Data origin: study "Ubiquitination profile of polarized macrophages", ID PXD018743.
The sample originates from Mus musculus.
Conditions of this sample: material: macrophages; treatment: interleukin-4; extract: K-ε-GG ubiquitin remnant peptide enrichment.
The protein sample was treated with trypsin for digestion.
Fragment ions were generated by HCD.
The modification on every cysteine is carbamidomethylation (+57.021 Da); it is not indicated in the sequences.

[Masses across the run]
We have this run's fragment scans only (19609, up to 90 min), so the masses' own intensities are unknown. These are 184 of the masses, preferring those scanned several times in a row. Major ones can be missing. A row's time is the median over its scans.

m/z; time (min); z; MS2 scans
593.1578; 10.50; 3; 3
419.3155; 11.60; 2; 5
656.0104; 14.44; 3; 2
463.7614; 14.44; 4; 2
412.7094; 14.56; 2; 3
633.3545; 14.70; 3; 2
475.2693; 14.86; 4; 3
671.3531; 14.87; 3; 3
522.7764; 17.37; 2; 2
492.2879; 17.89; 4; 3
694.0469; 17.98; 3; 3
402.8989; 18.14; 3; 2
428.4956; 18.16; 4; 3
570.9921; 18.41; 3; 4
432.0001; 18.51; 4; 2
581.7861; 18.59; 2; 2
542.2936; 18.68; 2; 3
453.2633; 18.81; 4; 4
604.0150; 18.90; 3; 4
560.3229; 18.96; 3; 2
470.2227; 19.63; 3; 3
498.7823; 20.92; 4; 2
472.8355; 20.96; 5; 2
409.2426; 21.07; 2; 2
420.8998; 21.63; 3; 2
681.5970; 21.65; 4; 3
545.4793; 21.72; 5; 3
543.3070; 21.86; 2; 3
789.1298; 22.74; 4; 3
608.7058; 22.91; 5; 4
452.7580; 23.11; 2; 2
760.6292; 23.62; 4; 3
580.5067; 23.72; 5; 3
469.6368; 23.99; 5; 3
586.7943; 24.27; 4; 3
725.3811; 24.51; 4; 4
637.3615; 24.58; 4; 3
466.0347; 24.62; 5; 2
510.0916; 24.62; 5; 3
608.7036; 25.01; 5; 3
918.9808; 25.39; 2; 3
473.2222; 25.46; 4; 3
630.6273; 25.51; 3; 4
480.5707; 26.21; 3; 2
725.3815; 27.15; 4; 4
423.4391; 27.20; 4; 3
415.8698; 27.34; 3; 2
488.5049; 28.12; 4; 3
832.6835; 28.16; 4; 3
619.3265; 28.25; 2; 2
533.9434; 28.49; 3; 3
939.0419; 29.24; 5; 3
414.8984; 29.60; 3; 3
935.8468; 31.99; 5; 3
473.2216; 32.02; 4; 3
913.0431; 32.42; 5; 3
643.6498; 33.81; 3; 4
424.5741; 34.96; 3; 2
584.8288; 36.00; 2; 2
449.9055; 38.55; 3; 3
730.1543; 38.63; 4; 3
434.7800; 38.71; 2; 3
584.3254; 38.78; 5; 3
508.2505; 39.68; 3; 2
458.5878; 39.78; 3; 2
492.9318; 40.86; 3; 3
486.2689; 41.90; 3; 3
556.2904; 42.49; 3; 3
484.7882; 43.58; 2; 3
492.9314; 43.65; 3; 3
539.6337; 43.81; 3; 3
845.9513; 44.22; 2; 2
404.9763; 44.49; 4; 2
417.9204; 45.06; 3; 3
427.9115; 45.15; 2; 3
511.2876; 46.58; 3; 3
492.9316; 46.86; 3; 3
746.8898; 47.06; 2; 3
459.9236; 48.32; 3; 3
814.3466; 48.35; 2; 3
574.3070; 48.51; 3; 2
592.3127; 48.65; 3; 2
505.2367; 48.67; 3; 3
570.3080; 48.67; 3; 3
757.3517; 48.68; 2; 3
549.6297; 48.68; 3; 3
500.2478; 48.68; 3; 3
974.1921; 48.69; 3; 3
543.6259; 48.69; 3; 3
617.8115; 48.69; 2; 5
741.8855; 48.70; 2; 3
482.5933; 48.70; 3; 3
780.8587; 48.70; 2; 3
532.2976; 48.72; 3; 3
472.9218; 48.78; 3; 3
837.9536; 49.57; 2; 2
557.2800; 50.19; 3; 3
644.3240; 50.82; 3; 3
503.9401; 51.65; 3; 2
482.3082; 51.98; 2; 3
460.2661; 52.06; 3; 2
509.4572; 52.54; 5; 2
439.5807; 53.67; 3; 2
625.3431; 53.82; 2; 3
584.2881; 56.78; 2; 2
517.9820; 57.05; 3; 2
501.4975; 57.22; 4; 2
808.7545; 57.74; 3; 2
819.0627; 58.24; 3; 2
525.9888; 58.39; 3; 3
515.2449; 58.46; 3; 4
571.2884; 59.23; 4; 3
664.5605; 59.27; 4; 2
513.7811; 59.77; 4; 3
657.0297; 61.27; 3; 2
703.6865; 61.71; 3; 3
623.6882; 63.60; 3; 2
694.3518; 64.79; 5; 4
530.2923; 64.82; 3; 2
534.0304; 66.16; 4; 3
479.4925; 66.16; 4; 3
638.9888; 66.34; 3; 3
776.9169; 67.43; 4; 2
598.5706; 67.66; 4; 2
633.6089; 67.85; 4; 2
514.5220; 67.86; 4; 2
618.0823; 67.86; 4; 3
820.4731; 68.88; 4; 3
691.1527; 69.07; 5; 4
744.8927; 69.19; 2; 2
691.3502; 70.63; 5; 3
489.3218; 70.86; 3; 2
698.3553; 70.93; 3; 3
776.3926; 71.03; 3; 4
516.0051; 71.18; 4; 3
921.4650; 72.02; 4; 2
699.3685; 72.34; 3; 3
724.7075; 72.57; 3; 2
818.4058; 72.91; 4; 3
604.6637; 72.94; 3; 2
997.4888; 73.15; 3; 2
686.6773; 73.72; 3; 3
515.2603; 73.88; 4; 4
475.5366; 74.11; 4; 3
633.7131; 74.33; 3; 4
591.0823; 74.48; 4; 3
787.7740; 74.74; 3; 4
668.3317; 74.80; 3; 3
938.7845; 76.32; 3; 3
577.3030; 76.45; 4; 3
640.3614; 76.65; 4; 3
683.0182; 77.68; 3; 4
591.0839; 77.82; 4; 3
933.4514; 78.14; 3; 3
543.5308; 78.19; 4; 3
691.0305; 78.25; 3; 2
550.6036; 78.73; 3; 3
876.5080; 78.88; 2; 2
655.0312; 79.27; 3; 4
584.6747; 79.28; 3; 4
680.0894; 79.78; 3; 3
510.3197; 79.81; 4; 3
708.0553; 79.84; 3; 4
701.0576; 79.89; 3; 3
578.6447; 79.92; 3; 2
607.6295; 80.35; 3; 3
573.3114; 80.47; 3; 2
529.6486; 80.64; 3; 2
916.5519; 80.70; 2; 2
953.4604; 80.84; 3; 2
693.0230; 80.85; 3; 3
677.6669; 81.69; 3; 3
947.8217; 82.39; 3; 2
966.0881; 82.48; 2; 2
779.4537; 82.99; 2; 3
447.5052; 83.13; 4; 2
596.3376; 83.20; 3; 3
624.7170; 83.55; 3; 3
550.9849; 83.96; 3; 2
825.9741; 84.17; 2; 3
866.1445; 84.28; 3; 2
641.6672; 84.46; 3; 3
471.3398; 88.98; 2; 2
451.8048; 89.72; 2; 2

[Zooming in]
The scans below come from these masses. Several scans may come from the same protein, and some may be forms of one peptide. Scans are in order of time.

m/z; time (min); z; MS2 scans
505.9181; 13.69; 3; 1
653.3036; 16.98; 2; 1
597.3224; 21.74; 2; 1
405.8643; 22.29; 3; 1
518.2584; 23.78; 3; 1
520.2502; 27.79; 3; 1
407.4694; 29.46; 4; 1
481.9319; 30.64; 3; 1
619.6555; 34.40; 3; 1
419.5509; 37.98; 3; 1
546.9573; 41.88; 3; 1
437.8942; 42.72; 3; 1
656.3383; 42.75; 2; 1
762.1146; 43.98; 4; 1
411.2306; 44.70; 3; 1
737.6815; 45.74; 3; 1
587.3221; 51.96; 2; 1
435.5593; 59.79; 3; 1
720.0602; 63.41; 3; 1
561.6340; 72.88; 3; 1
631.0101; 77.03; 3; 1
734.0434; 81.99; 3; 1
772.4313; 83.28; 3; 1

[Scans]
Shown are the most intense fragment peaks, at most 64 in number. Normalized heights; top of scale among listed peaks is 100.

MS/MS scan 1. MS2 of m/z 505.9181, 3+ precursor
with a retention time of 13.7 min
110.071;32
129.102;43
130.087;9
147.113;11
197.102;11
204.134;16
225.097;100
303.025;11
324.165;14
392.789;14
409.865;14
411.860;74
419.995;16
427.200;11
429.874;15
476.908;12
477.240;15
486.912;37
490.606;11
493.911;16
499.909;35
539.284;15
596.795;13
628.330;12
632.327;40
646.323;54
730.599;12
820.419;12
Likeliest peptide: SHVDKESTGK(+114.04)EGK (prob. 98%)
From: Fanconi anemia group D2 protein homolog (Fancd2, Q80V62)
Ions assigned:
mz,ion
147.113,y1
204.134,y2
632.327,y5
820.419,y7
539.284,y9^2
596.795,y10^2
646.323,y11^2
476.908,y12^3
225.097,b2
324.165,b3
129.102,y1-H2O
130.087,y1-NH3
197.102,a2
499.909,parent-H2O^3
110.071,immonium H
477.240,y12^3 iso1

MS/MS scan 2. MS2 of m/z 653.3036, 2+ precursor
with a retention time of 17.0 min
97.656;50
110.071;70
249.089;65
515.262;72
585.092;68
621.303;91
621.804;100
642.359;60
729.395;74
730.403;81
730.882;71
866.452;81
Likeliest peptide: M(+15.99)EYHTK(+114.04)NPR (prob. 90%)
From: Huntingtin-interacting protein 1 (Hip1, Q8VD75)
Ions assigned:
mz,ion
729.395,y5
866.452,y6
515.262,y7^2
249.089,a2
621.303,parent-CH4SO^2
110.071,immonium H
621.804,parent-CH4SO^2 iso1

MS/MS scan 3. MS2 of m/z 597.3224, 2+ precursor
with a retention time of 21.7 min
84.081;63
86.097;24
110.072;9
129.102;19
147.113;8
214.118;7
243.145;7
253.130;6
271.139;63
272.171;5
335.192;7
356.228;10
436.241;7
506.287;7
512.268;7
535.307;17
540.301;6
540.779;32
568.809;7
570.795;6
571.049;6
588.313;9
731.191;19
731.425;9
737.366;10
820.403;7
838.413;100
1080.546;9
Likeliest peptide: IK(+114.04)TSDVTSTK (prob. 99%)
From: Probable ATP-dependent RNA helicase DDX6 (Ddx6, P54823)
Ions assigned:
mz,ion
147.113,y1
335.192,y3
436.241,y4
535.307,y5
737.366,y7
838.413,y8
1080.546,y9
540.779,y9^2
356.228,b2
129.102,y1-H2O
820.403,y8-H2O
588.313,parent-H2O^2
84.081,immonium K-NH3
86.097,immonium L/I

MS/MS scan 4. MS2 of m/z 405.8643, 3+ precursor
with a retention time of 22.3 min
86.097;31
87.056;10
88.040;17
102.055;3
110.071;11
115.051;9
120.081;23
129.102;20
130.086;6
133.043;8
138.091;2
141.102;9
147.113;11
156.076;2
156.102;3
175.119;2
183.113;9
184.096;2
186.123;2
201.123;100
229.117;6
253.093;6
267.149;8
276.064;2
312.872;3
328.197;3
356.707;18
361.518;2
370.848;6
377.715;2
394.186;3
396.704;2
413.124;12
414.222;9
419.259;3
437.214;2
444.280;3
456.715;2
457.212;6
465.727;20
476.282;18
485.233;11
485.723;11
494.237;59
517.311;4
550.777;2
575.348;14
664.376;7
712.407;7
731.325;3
Likeliest peptide: DLCDHVSK(+114.04)K (prob. 99%)
From: Caspase-1 (Casp1, P29452)
Ions assigned:
mz,ion
147.113,y1
476.282,y3
575.348,y4
712.407,y5
356.707,y5^2
414.222,y6^2
494.237,y7^2
550.777,y8^2
229.117,b2
129.102,y1-H2O
130.086,y1-NH3
485.233,y7-H2O^2
485.723,y7-NH3^2
88.040,a1
201.123,a2
253.093,internal DH
276.064,internal CD
413.124,internal CDH
86.097,immonium L/I
110.071,immonium H
133.043,immonium C(cam)

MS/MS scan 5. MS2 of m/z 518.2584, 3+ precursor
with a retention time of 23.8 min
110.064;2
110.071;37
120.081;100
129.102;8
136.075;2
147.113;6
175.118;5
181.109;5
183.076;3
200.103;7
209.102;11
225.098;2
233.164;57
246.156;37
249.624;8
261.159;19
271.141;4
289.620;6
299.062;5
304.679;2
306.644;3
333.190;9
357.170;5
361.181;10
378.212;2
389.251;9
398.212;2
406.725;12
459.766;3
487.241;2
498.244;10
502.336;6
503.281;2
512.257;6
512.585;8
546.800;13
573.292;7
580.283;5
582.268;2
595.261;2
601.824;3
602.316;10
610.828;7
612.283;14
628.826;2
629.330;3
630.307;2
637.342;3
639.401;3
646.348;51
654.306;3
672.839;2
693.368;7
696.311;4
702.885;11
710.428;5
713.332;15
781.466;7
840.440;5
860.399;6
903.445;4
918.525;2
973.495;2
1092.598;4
Likeliest peptide: HAK(+114.04)ELFTNHDAR (prob. 99%)
From: Breast cancer anti-estrogen resistance protein 3 homolog (Bcar3, Q9QZK2)
Ions assigned:
mz,ion
175.118,y1
246.156,y2
361.181,y3
498.244,y4
249.624,y4^2
612.283,y5
306.644,y5^2
713.332,y6
357.170,y6^2
860.399,y7
973.495,y8
487.241,y8^2
672.839,y10^2
209.102,b2
580.283,b4
693.368,b5
840.440,b6
654.306,b10^2
595.261,y5-NH3
696.311,y6-NH3
181.109,a2
512.257,parent-H2O^3
512.585,parent-NH3^3
233.164,internal LF-CO
261.159,internal LF
110.071,immonium H
120.081,immonium F

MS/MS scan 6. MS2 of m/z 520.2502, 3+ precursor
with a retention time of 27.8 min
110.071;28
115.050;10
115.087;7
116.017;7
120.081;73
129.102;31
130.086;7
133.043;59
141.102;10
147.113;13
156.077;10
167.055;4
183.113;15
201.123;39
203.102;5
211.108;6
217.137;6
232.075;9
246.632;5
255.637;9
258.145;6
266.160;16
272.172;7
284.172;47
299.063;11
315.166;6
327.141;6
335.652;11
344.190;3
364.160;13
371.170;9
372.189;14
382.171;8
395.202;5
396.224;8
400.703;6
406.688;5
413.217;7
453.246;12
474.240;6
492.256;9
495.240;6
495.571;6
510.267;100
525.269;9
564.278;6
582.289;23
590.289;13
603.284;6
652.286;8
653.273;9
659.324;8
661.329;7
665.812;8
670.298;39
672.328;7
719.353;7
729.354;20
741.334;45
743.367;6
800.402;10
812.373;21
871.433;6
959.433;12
Likeliest peptide: EVK(+114.04)EFAACPEHK (prob. 99%)
From: Caspase-1 (Casp1, P29452)
Ions assigned:
mz,ion
147.113,y1
284.172,y2
413.217,y3
510.267,y4
255.637,y4^2
670.298,y5
335.652,y5^2
741.334,y6
371.170,y6^2
812.373,y7
406.688,y7^2
959.433,y8
665.812,y10^2
129.102,y1-H2O
130.086,y1-NH3
266.160,y2-H2O
395.202,y3-H2O
492.256,y4-H2O
246.632,y4-H2O^2
652.286,y5-H2O
653.273,y5-NH3
327.141,y5-NH3^2
211.108,b2-H2O
453.246,b3-H2O
582.289,b4-H2O
729.354,b5-H2O
800.402,b6-H2O
400.703,b6-H2O^2
871.433,b7-H2O
201.123,a2
232.075,internal AC
344.190,internal K(+114.04)E-CO
364.160,internal PEH
372.189,internal K(+114.04)E
590.289,internal K(+114.04)EFA
110.071,immonium H
120.081,immonium F
133.043,immonium C(cam)

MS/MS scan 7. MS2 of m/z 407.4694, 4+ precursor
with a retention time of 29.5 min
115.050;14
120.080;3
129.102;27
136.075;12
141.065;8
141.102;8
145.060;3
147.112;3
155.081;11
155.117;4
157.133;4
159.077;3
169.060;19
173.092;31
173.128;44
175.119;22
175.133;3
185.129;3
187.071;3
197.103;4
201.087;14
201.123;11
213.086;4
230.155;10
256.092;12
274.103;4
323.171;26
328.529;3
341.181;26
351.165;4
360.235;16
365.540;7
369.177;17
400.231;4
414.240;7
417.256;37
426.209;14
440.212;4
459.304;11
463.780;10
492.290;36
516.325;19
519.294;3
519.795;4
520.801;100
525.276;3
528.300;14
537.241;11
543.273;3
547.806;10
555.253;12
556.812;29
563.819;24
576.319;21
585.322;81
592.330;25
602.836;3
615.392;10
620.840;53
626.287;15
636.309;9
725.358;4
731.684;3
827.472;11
Likeliest peptide: EGSLAEGRPDVVK(+114.04)R (prob. 99%)
From: Breast cancer anti-estrogen resistance protein 3 homolog (Bcar3, Q9QZK2)
Ions assigned:
mz,ion
175.119,y1
417.256,y2
516.325,y3
615.392,y4
827.472,y6
414.240,y6^2
492.290,y7^2
328.529,y7^3
520.801,y8^2
585.322,y9^2
620.840,y10^2
187.071,b2
274.103,b3
400.231,y2-NH3
576.319,y9-H2O^2
169.060,b2-H2O
256.092,b3-H2O
369.177,b4-H2O
440.212,b5-H2O
159.077,a2
145.060,internal GS
157.133,internal LA-CO
173.092,internal AE-CO
173.128,internal SL-CO
185.129,internal LA
201.087,internal AE
201.123,internal SL
213.086,internal PD
426.209,internal GRPD

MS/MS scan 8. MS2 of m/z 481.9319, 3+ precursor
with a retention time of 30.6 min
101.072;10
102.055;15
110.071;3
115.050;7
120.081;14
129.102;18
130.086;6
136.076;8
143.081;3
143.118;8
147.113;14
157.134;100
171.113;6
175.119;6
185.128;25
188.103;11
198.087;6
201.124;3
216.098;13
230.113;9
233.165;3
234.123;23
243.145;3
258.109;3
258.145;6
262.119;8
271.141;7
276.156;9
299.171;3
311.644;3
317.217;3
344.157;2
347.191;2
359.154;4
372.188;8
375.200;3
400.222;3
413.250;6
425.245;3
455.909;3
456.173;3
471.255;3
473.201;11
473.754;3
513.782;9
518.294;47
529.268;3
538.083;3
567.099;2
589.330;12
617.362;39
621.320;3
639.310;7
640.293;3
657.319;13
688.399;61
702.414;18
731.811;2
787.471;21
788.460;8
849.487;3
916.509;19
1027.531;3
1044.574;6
Likeliest peptide: AINTQEVAVK(+114.04)EK (prob. 99%)
From: Huntingtin-interacting protein 1 (Hip1, Q8VD75)
Ions assigned:
mz,ion
147.113,y1
276.156,y2
518.294,y3
617.362,y4
688.399,y5
787.471,y6
916.509,y7
1044.574,y8
185.128,b2
299.171,b3
400.222,b4
657.319,b6
129.102,y1-H2O
130.086,y1-NH3
258.145,y2-H2O
513.782,y8-H2O^2
639.310,b6-H2O
640.293,b6-NH3
157.134,a2
143.118,internal VA-CO
171.113,internal VA
188.103,internal NT-CO
198.087,internal NT-H2O
216.098,internal NT
230.113,internal TQ
258.109,internal QE
344.157,internal NTQ
359.154,internal TQE
372.188,internal K(+114.04)E
413.250,internal AVK(+114.04)
471.255,internal VK(+114.04)E
473.201,internal NTQE
101.072,immonium Q
102.055,immonium E

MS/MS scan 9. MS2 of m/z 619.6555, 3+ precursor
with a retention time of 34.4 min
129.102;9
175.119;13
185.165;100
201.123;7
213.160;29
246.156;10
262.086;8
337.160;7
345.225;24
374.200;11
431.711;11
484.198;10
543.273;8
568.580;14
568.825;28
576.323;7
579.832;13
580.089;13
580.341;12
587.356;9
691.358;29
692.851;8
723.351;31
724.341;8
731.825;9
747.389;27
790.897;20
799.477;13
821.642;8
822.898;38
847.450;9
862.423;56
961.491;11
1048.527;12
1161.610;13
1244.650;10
Likeliest peptide: VIAQHM(+15.99)LSVDCK(+114.04)VAR (prob. 99%)
From: Breast cancer anti-estrogen resistance protein 3 homolog (Bcar3, Q9QZK2)
Ions assigned:
mz,ion
175.119,y1
246.156,y2
345.225,y3
587.356,y4
747.389,y5
374.200,y5^2
862.423,y6
431.711,y6^2
961.491,y7
1048.527,y8
1161.610,y9
723.351,y11^2
822.898,y13^2
213.160,b2
1244.650,y10-CH4SO
691.358,y11-CH4SO^2
790.897,y13-CH4SO^2
185.165,a2
201.123,internal LS
337.160,internal AQH
484.198,internal AQHM(+15.99)

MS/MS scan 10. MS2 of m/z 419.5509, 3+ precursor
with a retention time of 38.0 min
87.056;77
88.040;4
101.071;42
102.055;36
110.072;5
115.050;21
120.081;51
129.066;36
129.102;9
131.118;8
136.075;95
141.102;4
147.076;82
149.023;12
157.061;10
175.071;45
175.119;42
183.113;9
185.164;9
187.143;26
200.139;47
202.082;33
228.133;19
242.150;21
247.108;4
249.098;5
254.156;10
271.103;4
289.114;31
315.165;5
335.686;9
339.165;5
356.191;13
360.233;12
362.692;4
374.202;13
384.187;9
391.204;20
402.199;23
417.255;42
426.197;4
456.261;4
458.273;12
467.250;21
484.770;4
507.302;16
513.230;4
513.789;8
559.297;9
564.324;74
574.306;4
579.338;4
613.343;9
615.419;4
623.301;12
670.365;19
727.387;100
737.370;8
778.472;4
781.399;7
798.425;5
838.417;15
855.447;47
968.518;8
Likeliest peptide: SSNLQYFK(+114.04)R (prob. 99%)
From: Huntingtin-interacting protein 1 (Hip1, Q8VD75)
Ions assigned:
mz,ion
175.119,y1
417.255,y2
564.324,y3
727.387,y4
855.447,y5
484.770,y6^2
175.071,b2
289.114,b3
402.199,b4
838.417,y5-NH3
157.061,b2-H2O
271.103,b3-H2O
384.187,b4-H2O
513.230,b5-NH3
147.076,a2
374.202,a4
200.139,internal NL-CO
202.082,internal SN
228.133,internal NL
242.150,internal LQ
315.165,internal SNL
356.191,internal NLQ
87.056,immonium N
101.071,immonium Q
120.081,immonium F
136.075,immonium Y

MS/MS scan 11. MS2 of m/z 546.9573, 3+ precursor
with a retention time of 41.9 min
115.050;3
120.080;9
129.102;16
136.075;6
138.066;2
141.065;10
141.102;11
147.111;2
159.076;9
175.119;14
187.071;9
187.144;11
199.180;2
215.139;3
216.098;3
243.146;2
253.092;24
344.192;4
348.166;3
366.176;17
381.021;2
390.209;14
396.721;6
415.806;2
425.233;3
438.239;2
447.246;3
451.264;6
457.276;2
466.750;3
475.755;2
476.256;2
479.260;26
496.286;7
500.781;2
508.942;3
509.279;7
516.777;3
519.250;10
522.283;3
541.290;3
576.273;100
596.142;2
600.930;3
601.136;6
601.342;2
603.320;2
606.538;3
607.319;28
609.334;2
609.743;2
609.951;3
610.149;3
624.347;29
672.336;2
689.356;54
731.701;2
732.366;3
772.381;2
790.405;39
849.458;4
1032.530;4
Likeliest peptide: HDLLQK(+114.04)TLGESQR (prob. 99%)
From: SLIT-ROBO Rho GTPase-activating protein 2 (Srgap2, Q91Z67)
Ions assigned:
mz,ion
175.119,y1
390.209,y3
519.250,y4
576.273,y5
689.356,y6
790.405,y7
516.777,y8^2
253.092,b2
366.176,b3
479.260,b4
607.319,b5
849.458,b6
425.233,b6^2
475.755,b7^2
672.336,y6-NH3
348.166,b3-H2O
466.750,b7-H2O^2
451.264,a4
159.076,internal GE-CO
187.071,internal GE
187.144,internal TL-CO
215.139,internal TL
216.098,internal SQ
344.192,internal K(+114.04)T
457.276,internal K(+114.04)TL
476.256,b7^2 iso1

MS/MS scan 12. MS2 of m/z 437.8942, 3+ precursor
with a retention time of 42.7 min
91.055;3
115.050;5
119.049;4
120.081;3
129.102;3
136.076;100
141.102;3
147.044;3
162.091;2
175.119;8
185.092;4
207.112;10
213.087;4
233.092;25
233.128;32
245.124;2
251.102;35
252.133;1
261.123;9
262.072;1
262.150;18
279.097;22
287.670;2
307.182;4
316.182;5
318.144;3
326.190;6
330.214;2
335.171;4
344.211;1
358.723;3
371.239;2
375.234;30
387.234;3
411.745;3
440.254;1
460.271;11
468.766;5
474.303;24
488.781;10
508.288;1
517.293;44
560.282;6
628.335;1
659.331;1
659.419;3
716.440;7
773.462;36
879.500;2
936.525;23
Likeliest peptide: YDPYGK(+114.04)VLSR (prob. 99%)
From: 2-(3-amino-3-carboxypropyl)histidine synthase subunit 1 (Dph1, Q5NCQ5)
Ions assigned:
mz,ion
175.119,y1
262.150,y2
375.234,y3
474.303,y4
716.440,y5
358.723,y5^2
773.462,y6
387.234,y6^2
936.525,y7
468.766,y7^2
517.293,y8^2
279.097,b2
245.124,y2-NH3
508.288,y8-H2O^2
251.102,a2
185.092,internal DP-CO
213.087,internal DP
233.128,internal PY-CO
261.123,internal PY
318.144,internal PYG
560.282,internal PYGK(+114.04)
136.076,immonium Y

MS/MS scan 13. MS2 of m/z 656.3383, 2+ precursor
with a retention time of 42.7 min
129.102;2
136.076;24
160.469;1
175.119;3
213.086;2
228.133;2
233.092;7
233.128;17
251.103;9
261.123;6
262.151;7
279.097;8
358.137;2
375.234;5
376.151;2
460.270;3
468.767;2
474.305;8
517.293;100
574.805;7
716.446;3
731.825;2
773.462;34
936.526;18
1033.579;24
Same neutral mass as scan 12, at another charge and at about the same time. The peaks in common include that scan's y2, y3, y4, y5, y6, y7, y7^2 and y8^2.
Likeliest peptide: YDPYGK(+114.04)VLSR (prob. 99%)
From: 2-(3-amino-3-carboxypropyl)histidine synthase subunit 1 (Dph1, Q5NCQ5)
Ions assigned:
mz,ion
175.119,y1
262.151,y2
375.234,y3
474.305,y4
716.446,y5
773.462,y6
936.526,y7
468.767,y7^2
1033.579,y8
517.293,y8^2
574.805,y9^2
279.097,b2
376.151,b3
358.137,b3-H2O
251.103,a2
213.086,internal DP
233.128,internal PY-CO
261.123,internal PY
136.076,immonium Y

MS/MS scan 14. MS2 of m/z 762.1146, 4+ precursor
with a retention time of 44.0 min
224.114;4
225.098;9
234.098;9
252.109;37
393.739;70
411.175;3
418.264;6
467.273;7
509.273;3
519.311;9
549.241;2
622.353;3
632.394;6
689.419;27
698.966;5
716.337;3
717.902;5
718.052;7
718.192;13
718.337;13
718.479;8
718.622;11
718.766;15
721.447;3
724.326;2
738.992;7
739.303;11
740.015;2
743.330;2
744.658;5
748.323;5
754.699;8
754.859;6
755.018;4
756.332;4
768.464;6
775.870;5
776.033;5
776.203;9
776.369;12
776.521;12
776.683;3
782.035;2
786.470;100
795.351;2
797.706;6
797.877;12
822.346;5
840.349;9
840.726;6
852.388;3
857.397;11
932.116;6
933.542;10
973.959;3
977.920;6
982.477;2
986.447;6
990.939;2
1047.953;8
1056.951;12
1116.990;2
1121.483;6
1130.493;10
Likeliest peptide: GGHPSSSETK(+114.04)EEQNKEDGTFPGLTGTLK (prob. 60%); or GGHPSSSETKEEQNK(+114.04)EDGTFPGLTGTLK (prob. 30%)
Same sequence; the site is what is uncertain.
From: Caspase-1 (Casp1, P29452)
Ions assigned under the best match:
mz,ion
418.264,y4
519.311,y5
632.394,y6
689.419,y7
786.470,y8
393.739,y8^2
933.542,y9
467.273,y9^2
982.477,y18^2
932.116,y25^3
252.109,b3
739.303,b8
840.349,b9
977.920,b17^2
1056.951,b19^2
1130.493,b20^2
768.464,y8-H2O
973.959,y18-NH3^2
234.098,b3-H2O
822.346,b9-H2O
1047.953,b19-H2O^2
1121.483,b20-H2O^2
224.114,a3

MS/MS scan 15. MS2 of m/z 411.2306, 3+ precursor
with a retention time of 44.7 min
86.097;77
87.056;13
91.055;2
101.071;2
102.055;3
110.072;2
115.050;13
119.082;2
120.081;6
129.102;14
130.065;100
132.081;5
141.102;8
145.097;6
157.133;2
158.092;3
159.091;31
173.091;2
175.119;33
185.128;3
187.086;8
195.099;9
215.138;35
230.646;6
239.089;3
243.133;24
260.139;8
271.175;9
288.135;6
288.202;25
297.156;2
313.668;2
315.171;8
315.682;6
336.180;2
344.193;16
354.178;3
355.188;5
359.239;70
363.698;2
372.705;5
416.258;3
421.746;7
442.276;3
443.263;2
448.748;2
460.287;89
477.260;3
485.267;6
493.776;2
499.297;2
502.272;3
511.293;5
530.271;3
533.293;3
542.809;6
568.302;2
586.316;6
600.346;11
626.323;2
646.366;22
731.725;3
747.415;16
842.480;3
Likeliest peptide: LEK(+114.04)TWTALR (prob. 99%)
From: Breast cancer anti-estrogen resistance protein 3 homolog (Bcar3, Q9QZK2)
Ions assigned:
mz,ion
175.119,y1
288.202,y2
359.239,y3
460.287,y4
230.646,y4^2
646.366,y5
747.415,y6
243.133,b2
485.267,b3
586.316,b4
158.092,y1-NH3
271.175,y2-NH3
442.276,y4-H2O
443.263,y4-NH3
315.171,y5-NH3^2
568.302,b4-H2O
215.138,a2
145.097,internal TA-CO
157.133,internal AL-CO
173.091,internal TA
185.128,internal AL
260.139,internal TW-CO
288.135,internal TW
344.193,internal K(+114.04)T
530.271,internal K(+114.04)TW
86.097,immonium L/I
102.055,immonium E
159.091,immonium W

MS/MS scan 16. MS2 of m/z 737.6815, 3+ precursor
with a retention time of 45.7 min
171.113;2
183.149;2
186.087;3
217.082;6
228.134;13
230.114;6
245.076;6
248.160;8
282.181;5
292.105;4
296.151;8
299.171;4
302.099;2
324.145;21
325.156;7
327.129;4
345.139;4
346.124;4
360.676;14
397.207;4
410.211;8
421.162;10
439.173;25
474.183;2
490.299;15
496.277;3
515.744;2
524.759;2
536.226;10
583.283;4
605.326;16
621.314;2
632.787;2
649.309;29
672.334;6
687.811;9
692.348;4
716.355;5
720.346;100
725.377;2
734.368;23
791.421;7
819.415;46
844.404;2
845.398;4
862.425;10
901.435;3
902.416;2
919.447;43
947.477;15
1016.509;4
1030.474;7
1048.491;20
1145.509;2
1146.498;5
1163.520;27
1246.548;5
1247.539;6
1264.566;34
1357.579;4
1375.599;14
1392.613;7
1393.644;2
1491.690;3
Likeliest peptide: HWDPLAVQTDEGQEDK(+114.04)TK (prob. 99%)
From: Breast cancer anti-estrogen resistance protein 3 homolog (Bcar3, Q9QZK2)
Ions assigned:
mz,ion
248.160,y2
490.299,y3
605.326,y4
734.368,y5
862.425,y6
919.447,y7
1048.491,y8
1163.520,y9
1264.566,y10
632.787,y10^2
1392.613,y11
1491.690,y12
324.145,b2
439.173,b3
536.226,b4
649.309,b5
325.156,b5^2
720.346,b6
360.676,b6^2
819.415,b7
410.211,b7^2
947.477,b8
524.759,b9^2
716.355,y5-H2O
845.398,y6-NH3
901.435,y7-H2O
902.416,y7-NH3
1030.474,y8-H2O
515.744,y8-H2O^2
1145.509,y9-H2O
1146.498,y9-NH3
1246.548,y10-H2O
1247.539,y10-NH3
1375.599,y11-NH3
687.811,y11-H2O^2
421.162,b3-H2O
296.151,a2
621.314,a5
692.348,a6
791.421,a7
171.113,internal AV
186.087,internal GQ
217.082,internal TD
228.134,internal VQ
230.114,internal QT
245.076,internal DE
282.181,internal PLA
299.171,internal AVQ
302.099,internal DEG
327.129,internal QTD-H2O
345.139,internal QTD
346.124,internal TDE
397.207,internal DPLA
474.183,internal QTDE

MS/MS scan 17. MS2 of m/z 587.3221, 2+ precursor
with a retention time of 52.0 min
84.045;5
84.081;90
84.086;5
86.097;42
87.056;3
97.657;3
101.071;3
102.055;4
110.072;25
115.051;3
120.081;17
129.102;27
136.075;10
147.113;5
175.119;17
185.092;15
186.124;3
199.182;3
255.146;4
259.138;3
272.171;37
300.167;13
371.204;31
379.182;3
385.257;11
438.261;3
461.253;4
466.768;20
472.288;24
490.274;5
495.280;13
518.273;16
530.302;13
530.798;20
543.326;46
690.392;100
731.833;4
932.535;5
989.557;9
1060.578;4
Likeliest peptide: (+42.01)-AAGK(+114.04)FASLPR (prob. 99%)
From: Breast cancer anti-estrogen resistance protein 3 homolog (Bcar3, Q9QZK2)
Ions assigned:
mz,ion
175.119,y1
272.171,y2
385.257,y3
472.288,y4
543.326,y5
690.392,y6
932.535,y7
466.768,y7^2
989.557,y8
495.280,y8^2
530.798,y9^2
185.092,b2
255.146,y2-NH3
300.167,internal GK(+114.04)
371.204,internal AGK(+114.04)
461.253,internal K(+114.04)FA
518.273,internal AGK(+114.04)F
86.097,immonium L/I
120.081,immonium F

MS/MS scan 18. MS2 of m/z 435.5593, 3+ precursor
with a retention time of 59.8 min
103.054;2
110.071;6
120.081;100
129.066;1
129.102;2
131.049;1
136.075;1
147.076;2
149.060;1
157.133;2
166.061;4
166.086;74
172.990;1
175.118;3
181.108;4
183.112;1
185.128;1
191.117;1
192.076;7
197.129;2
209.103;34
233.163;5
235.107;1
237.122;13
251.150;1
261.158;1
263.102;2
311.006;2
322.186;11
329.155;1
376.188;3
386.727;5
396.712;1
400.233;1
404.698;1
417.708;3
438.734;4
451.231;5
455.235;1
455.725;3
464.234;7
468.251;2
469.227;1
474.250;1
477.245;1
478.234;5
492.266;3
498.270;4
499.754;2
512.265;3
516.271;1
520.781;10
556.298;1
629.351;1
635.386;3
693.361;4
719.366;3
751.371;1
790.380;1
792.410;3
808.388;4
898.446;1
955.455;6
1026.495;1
Likeliest peptide: AHIEK(+114.04)DFIAF (prob. 99%)
From: Caspase-1 (Casp1, P29452)
Ions assigned:
mz,ion
166.086,y1
237.122,y2
209.103,b2
322.186,b3
451.231,b4
693.361,b5
808.388,b6
404.698,b6^2
955.455,b7
478.234,b7^2
790.380,b6-H2O
469.227,b7-H2O^2
181.108,a2
157.133,internal IA-CO
185.128,internal IA
233.163,internal FI-CO
235.107,internal DF-CO
251.150,internal HI
261.158,internal FI
263.102,internal DF
376.188,internal DFI
110.071,immonium H
120.081,immonium F

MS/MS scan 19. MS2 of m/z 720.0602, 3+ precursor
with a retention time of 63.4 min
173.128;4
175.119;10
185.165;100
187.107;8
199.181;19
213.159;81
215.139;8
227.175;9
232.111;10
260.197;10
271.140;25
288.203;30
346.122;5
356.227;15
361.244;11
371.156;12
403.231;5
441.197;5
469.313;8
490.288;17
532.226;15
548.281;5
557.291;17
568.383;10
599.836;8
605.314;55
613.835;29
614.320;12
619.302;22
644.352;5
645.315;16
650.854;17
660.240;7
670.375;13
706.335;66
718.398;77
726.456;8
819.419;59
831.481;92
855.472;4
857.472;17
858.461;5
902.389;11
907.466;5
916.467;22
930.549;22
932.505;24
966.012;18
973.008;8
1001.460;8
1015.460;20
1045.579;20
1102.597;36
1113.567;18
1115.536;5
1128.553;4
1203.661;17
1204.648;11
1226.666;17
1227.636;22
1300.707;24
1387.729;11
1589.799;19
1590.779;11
Likeliest peptide: LK(+114.04)KELEEELLLSSEDLR (prob. 90%); or LKK(+114.04)ELEEELLLSSEDLR (prob. 5%)
Same sequence; the site is what is uncertain.
From: Breast cancer anti-estrogen resistance protein 3 homolog (Bcar3, Q9QZK2)
Ions assigned under the best match:
mz,ion
175.119,y1
288.203,y2
403.231,y3
619.302,y5
706.335,y6
819.419,y7
932.505,y8
1045.579,y9
356.227,b2
726.456,b5
1113.567,b8
557.291,b8^2
1226.666,b9
613.835,b9^2
670.375,b10^2
548.281,b8-H2O^2
605.314,b9-NH3^2
718.398,b11-NH3^2

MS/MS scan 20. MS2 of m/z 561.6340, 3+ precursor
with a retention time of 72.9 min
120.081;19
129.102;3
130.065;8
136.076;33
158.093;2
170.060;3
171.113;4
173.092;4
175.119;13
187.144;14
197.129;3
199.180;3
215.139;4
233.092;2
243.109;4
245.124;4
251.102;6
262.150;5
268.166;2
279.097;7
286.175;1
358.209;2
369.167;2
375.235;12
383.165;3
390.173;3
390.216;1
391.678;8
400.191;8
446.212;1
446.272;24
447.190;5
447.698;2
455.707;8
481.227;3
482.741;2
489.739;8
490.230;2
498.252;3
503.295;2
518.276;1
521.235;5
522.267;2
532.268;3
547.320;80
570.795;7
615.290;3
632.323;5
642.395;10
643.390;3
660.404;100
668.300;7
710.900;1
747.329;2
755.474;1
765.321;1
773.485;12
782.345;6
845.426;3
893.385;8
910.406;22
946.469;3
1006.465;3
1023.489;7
Likeliest peptide: YDK(+114.04)FNQILTALSR (prob. 99%)
From: Breast cancer anti-estrogen resistance protein 3 homolog (Bcar3, Q9QZK2)
Ions assigned:
mz,ion
175.119,y1
262.150,y2
375.235,y3
446.272,y4
547.320,y5
660.404,y6
773.485,y7
279.097,b2
521.235,b3
668.300,b4
782.345,b5
391.678,b5^2
910.406,b6
455.707,b6^2
1023.489,b7
158.093,y1-NH3
245.124,y2-NH3
358.209,y3-NH3
642.395,y6-H2O
755.474,y7-H2O
765.321,b5-NH3
383.165,b5-NH3^2
893.385,b6-NH3
447.190,b6-NH3^2
1006.465,b7-NH3
251.102,a2
173.092,internal TA
187.144,internal LT-CO
197.129,internal LT-H2O
215.139,internal LT
243.109,internal NQ
268.166,internal LTA-H2O
286.175,internal LTA
390.216,internal K(+114.04)F
120.081,immonium F
136.076,immonium Y

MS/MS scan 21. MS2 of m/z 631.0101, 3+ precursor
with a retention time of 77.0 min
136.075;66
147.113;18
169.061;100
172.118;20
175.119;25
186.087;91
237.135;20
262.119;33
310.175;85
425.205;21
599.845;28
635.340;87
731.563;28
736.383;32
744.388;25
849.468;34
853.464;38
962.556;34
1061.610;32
Likeliest peptide: GQFNFVHVIITPLDYK (prob. 99%)
From: Tuberin (Tsc2, Q61037)
Ions assigned:
mz,ion
147.113,y1
310.175,y2
425.205,y3
635.340,y5
736.383,y6
849.468,y7
962.556,y8
1061.610,y9
599.845,y10^2
853.464,y14^2
186.087,b2
169.061,b2-NH3
237.135,internal VH
262.119,internal FN
136.075,immonium Y

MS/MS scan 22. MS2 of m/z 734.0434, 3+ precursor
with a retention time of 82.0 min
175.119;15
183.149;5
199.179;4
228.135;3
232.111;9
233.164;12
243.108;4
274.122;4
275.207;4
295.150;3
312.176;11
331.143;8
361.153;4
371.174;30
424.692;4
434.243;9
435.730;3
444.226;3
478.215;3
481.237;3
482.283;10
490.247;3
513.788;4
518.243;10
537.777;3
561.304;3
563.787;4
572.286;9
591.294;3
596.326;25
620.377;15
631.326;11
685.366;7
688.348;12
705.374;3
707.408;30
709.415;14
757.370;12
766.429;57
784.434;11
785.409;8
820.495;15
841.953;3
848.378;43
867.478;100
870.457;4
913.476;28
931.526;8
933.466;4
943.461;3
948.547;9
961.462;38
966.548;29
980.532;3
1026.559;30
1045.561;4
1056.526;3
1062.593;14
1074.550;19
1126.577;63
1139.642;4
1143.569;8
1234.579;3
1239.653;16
Likeliest peptide: CPIFLGCIICVTGLNGIHR (prob. 85%); or PCIFLGCIICVTGLNGIHR (prob. 10%)
Two adjacent residues could be the other way round.
From: DNA topoisomerase 2-binding protein 1 (Topbp1, Q6ZQF0)
Ions assigned under the best match:
mz,ion
175.119,y1
312.176,y2
482.283,y4
596.326,y5
709.415,y6
766.429,y7
867.478,y8
434.243,y8^2
966.548,y9
1126.577,y10
563.787,y10^2
1239.653,y11
785.409,y14^2
371.174,b3
518.243,b4
631.326,b5
688.348,b6
848.378,b7
961.462,b8
1074.550,b9
1234.579,b10
295.150,y2-NH3
1056.526,b9-H2O
490.247,a4
933.466,a8
228.135,internal LN
274.122,internal CI
331.143,internal LGC
361.153,internal CVT
444.226,internal LGCI
Another precursor seems to contribute: FLSHSLVELLNQISPTFKK (3+, m/z 734.42): y2 275.207, b5 572.286, y5 620.377, b6 685.366, y6 707.408, b7 784.434, y7 820.495, b8 913.476, y8 948.547, b9 1026.559, y9 1062.593, b10 1139.642

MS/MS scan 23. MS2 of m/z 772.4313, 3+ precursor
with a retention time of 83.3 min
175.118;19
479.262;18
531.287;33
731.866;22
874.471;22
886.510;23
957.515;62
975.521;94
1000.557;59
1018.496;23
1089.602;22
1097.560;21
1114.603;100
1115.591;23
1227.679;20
Likeliest peptide: AIGPHDVLATLLNNLK(+114.04)VQER (prob. 90%)
From: Splicing factor 3B subunit 1 (Sf3b1, Q99NB9)
Ions assigned:
mz,ion
175.118,y1
531.287,y4
886.510,y6
1000.557,y7
1114.603,y8
1227.679,y9
874.471,b9
975.521,b10
1097.560,y8-NH3
957.515,b10-H2O
479.262,b10-H2O^2

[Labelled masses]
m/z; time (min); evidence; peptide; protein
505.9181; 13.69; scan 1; SHVDKESTGK(+114.04)EGK; Fancd2
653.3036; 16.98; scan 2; M(+15.99)EYHTK(+114.04)NPR; Hip1
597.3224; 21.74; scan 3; IK(+114.04)TSDVTSTK; Ddx6
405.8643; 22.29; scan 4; DLCDHVSK(+114.04)K; Casp1
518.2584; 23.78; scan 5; HAK(+114.04)ELFTNHDAR; Bcar3
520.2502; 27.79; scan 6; EVK(+114.04)EFAACPEHK; Casp1
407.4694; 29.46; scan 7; EGSLAEGRPDVVK(+114.04)R; Bcar3
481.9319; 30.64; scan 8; AINTQEVAVK(+114.04)EK; Hip1
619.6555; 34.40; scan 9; VIAQHM(+15.99)LSVDCK(+114.04)VAR; Bcar3
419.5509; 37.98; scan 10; SSNLQYFK(+114.04)R; Hip1
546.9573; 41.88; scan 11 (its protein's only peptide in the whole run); HDLLQK(+114.04)TLGESQR; Srgap2 (rests on one peptide)
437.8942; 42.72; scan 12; YDPYGK(+114.04)VLSR; Dph1
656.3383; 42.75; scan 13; YDPYGK(+114.04)VLSR; Dph1
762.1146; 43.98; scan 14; GGHPSSSETK(+114.04)EEQNKEDGTFPGLTGTLK (site uncertain); Casp1
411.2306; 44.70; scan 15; LEK(+114.04)TWTALR; Bcar3
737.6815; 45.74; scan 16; HWDPLAVQTDEGQEDK(+114.04)TK; Bcar3
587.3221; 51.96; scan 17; (+42.01)-AAGK(+114.04)FASLPR; Bcar3
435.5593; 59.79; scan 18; AHIEK(+114.04)DFIAF; Casp1
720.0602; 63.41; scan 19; LK(+114.04)KELEEELLLSSEDLR (site uncertain); Bcar3
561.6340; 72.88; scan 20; YDK(+114.04)FNQILTALSR; Bcar3
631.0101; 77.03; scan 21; GQFNFVHVIITPLDYK; Tsc2
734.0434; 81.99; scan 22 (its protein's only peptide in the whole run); CPIFLGCIICVTGLNGIHR; Topbp1 (rests on one peptide)
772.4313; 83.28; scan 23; AIGPHDVLATLLNNLK(+114.04)VQER; Sf3b1

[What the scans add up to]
- Scans 2, 8 and 10: 3 peptides of Huntingtin-interacting protein 1 (Hip1, Q8VD75). These scans cover residues 47-58, 150-158 and 276-284 of its 1029 residues.
- Scans 4, 6, 14 and 18: 4 peptides of Caspase-1 (Casp1, P29452). These scans cover residues 56-64, 106-133, 213-224 and 319-328 of its 402 residues.
- Scans 5, 7, 9, 15, 16, 17, 19 and 20: 8 peptides of Breast cancer anti-estrogen resistance protein 3 homolog (Bcar3, Q9QZK2). These scans cover residues 2-11, 128-144, 269-282, 481-498, 534-560, 657-665 and 796-808 of its 820 residues.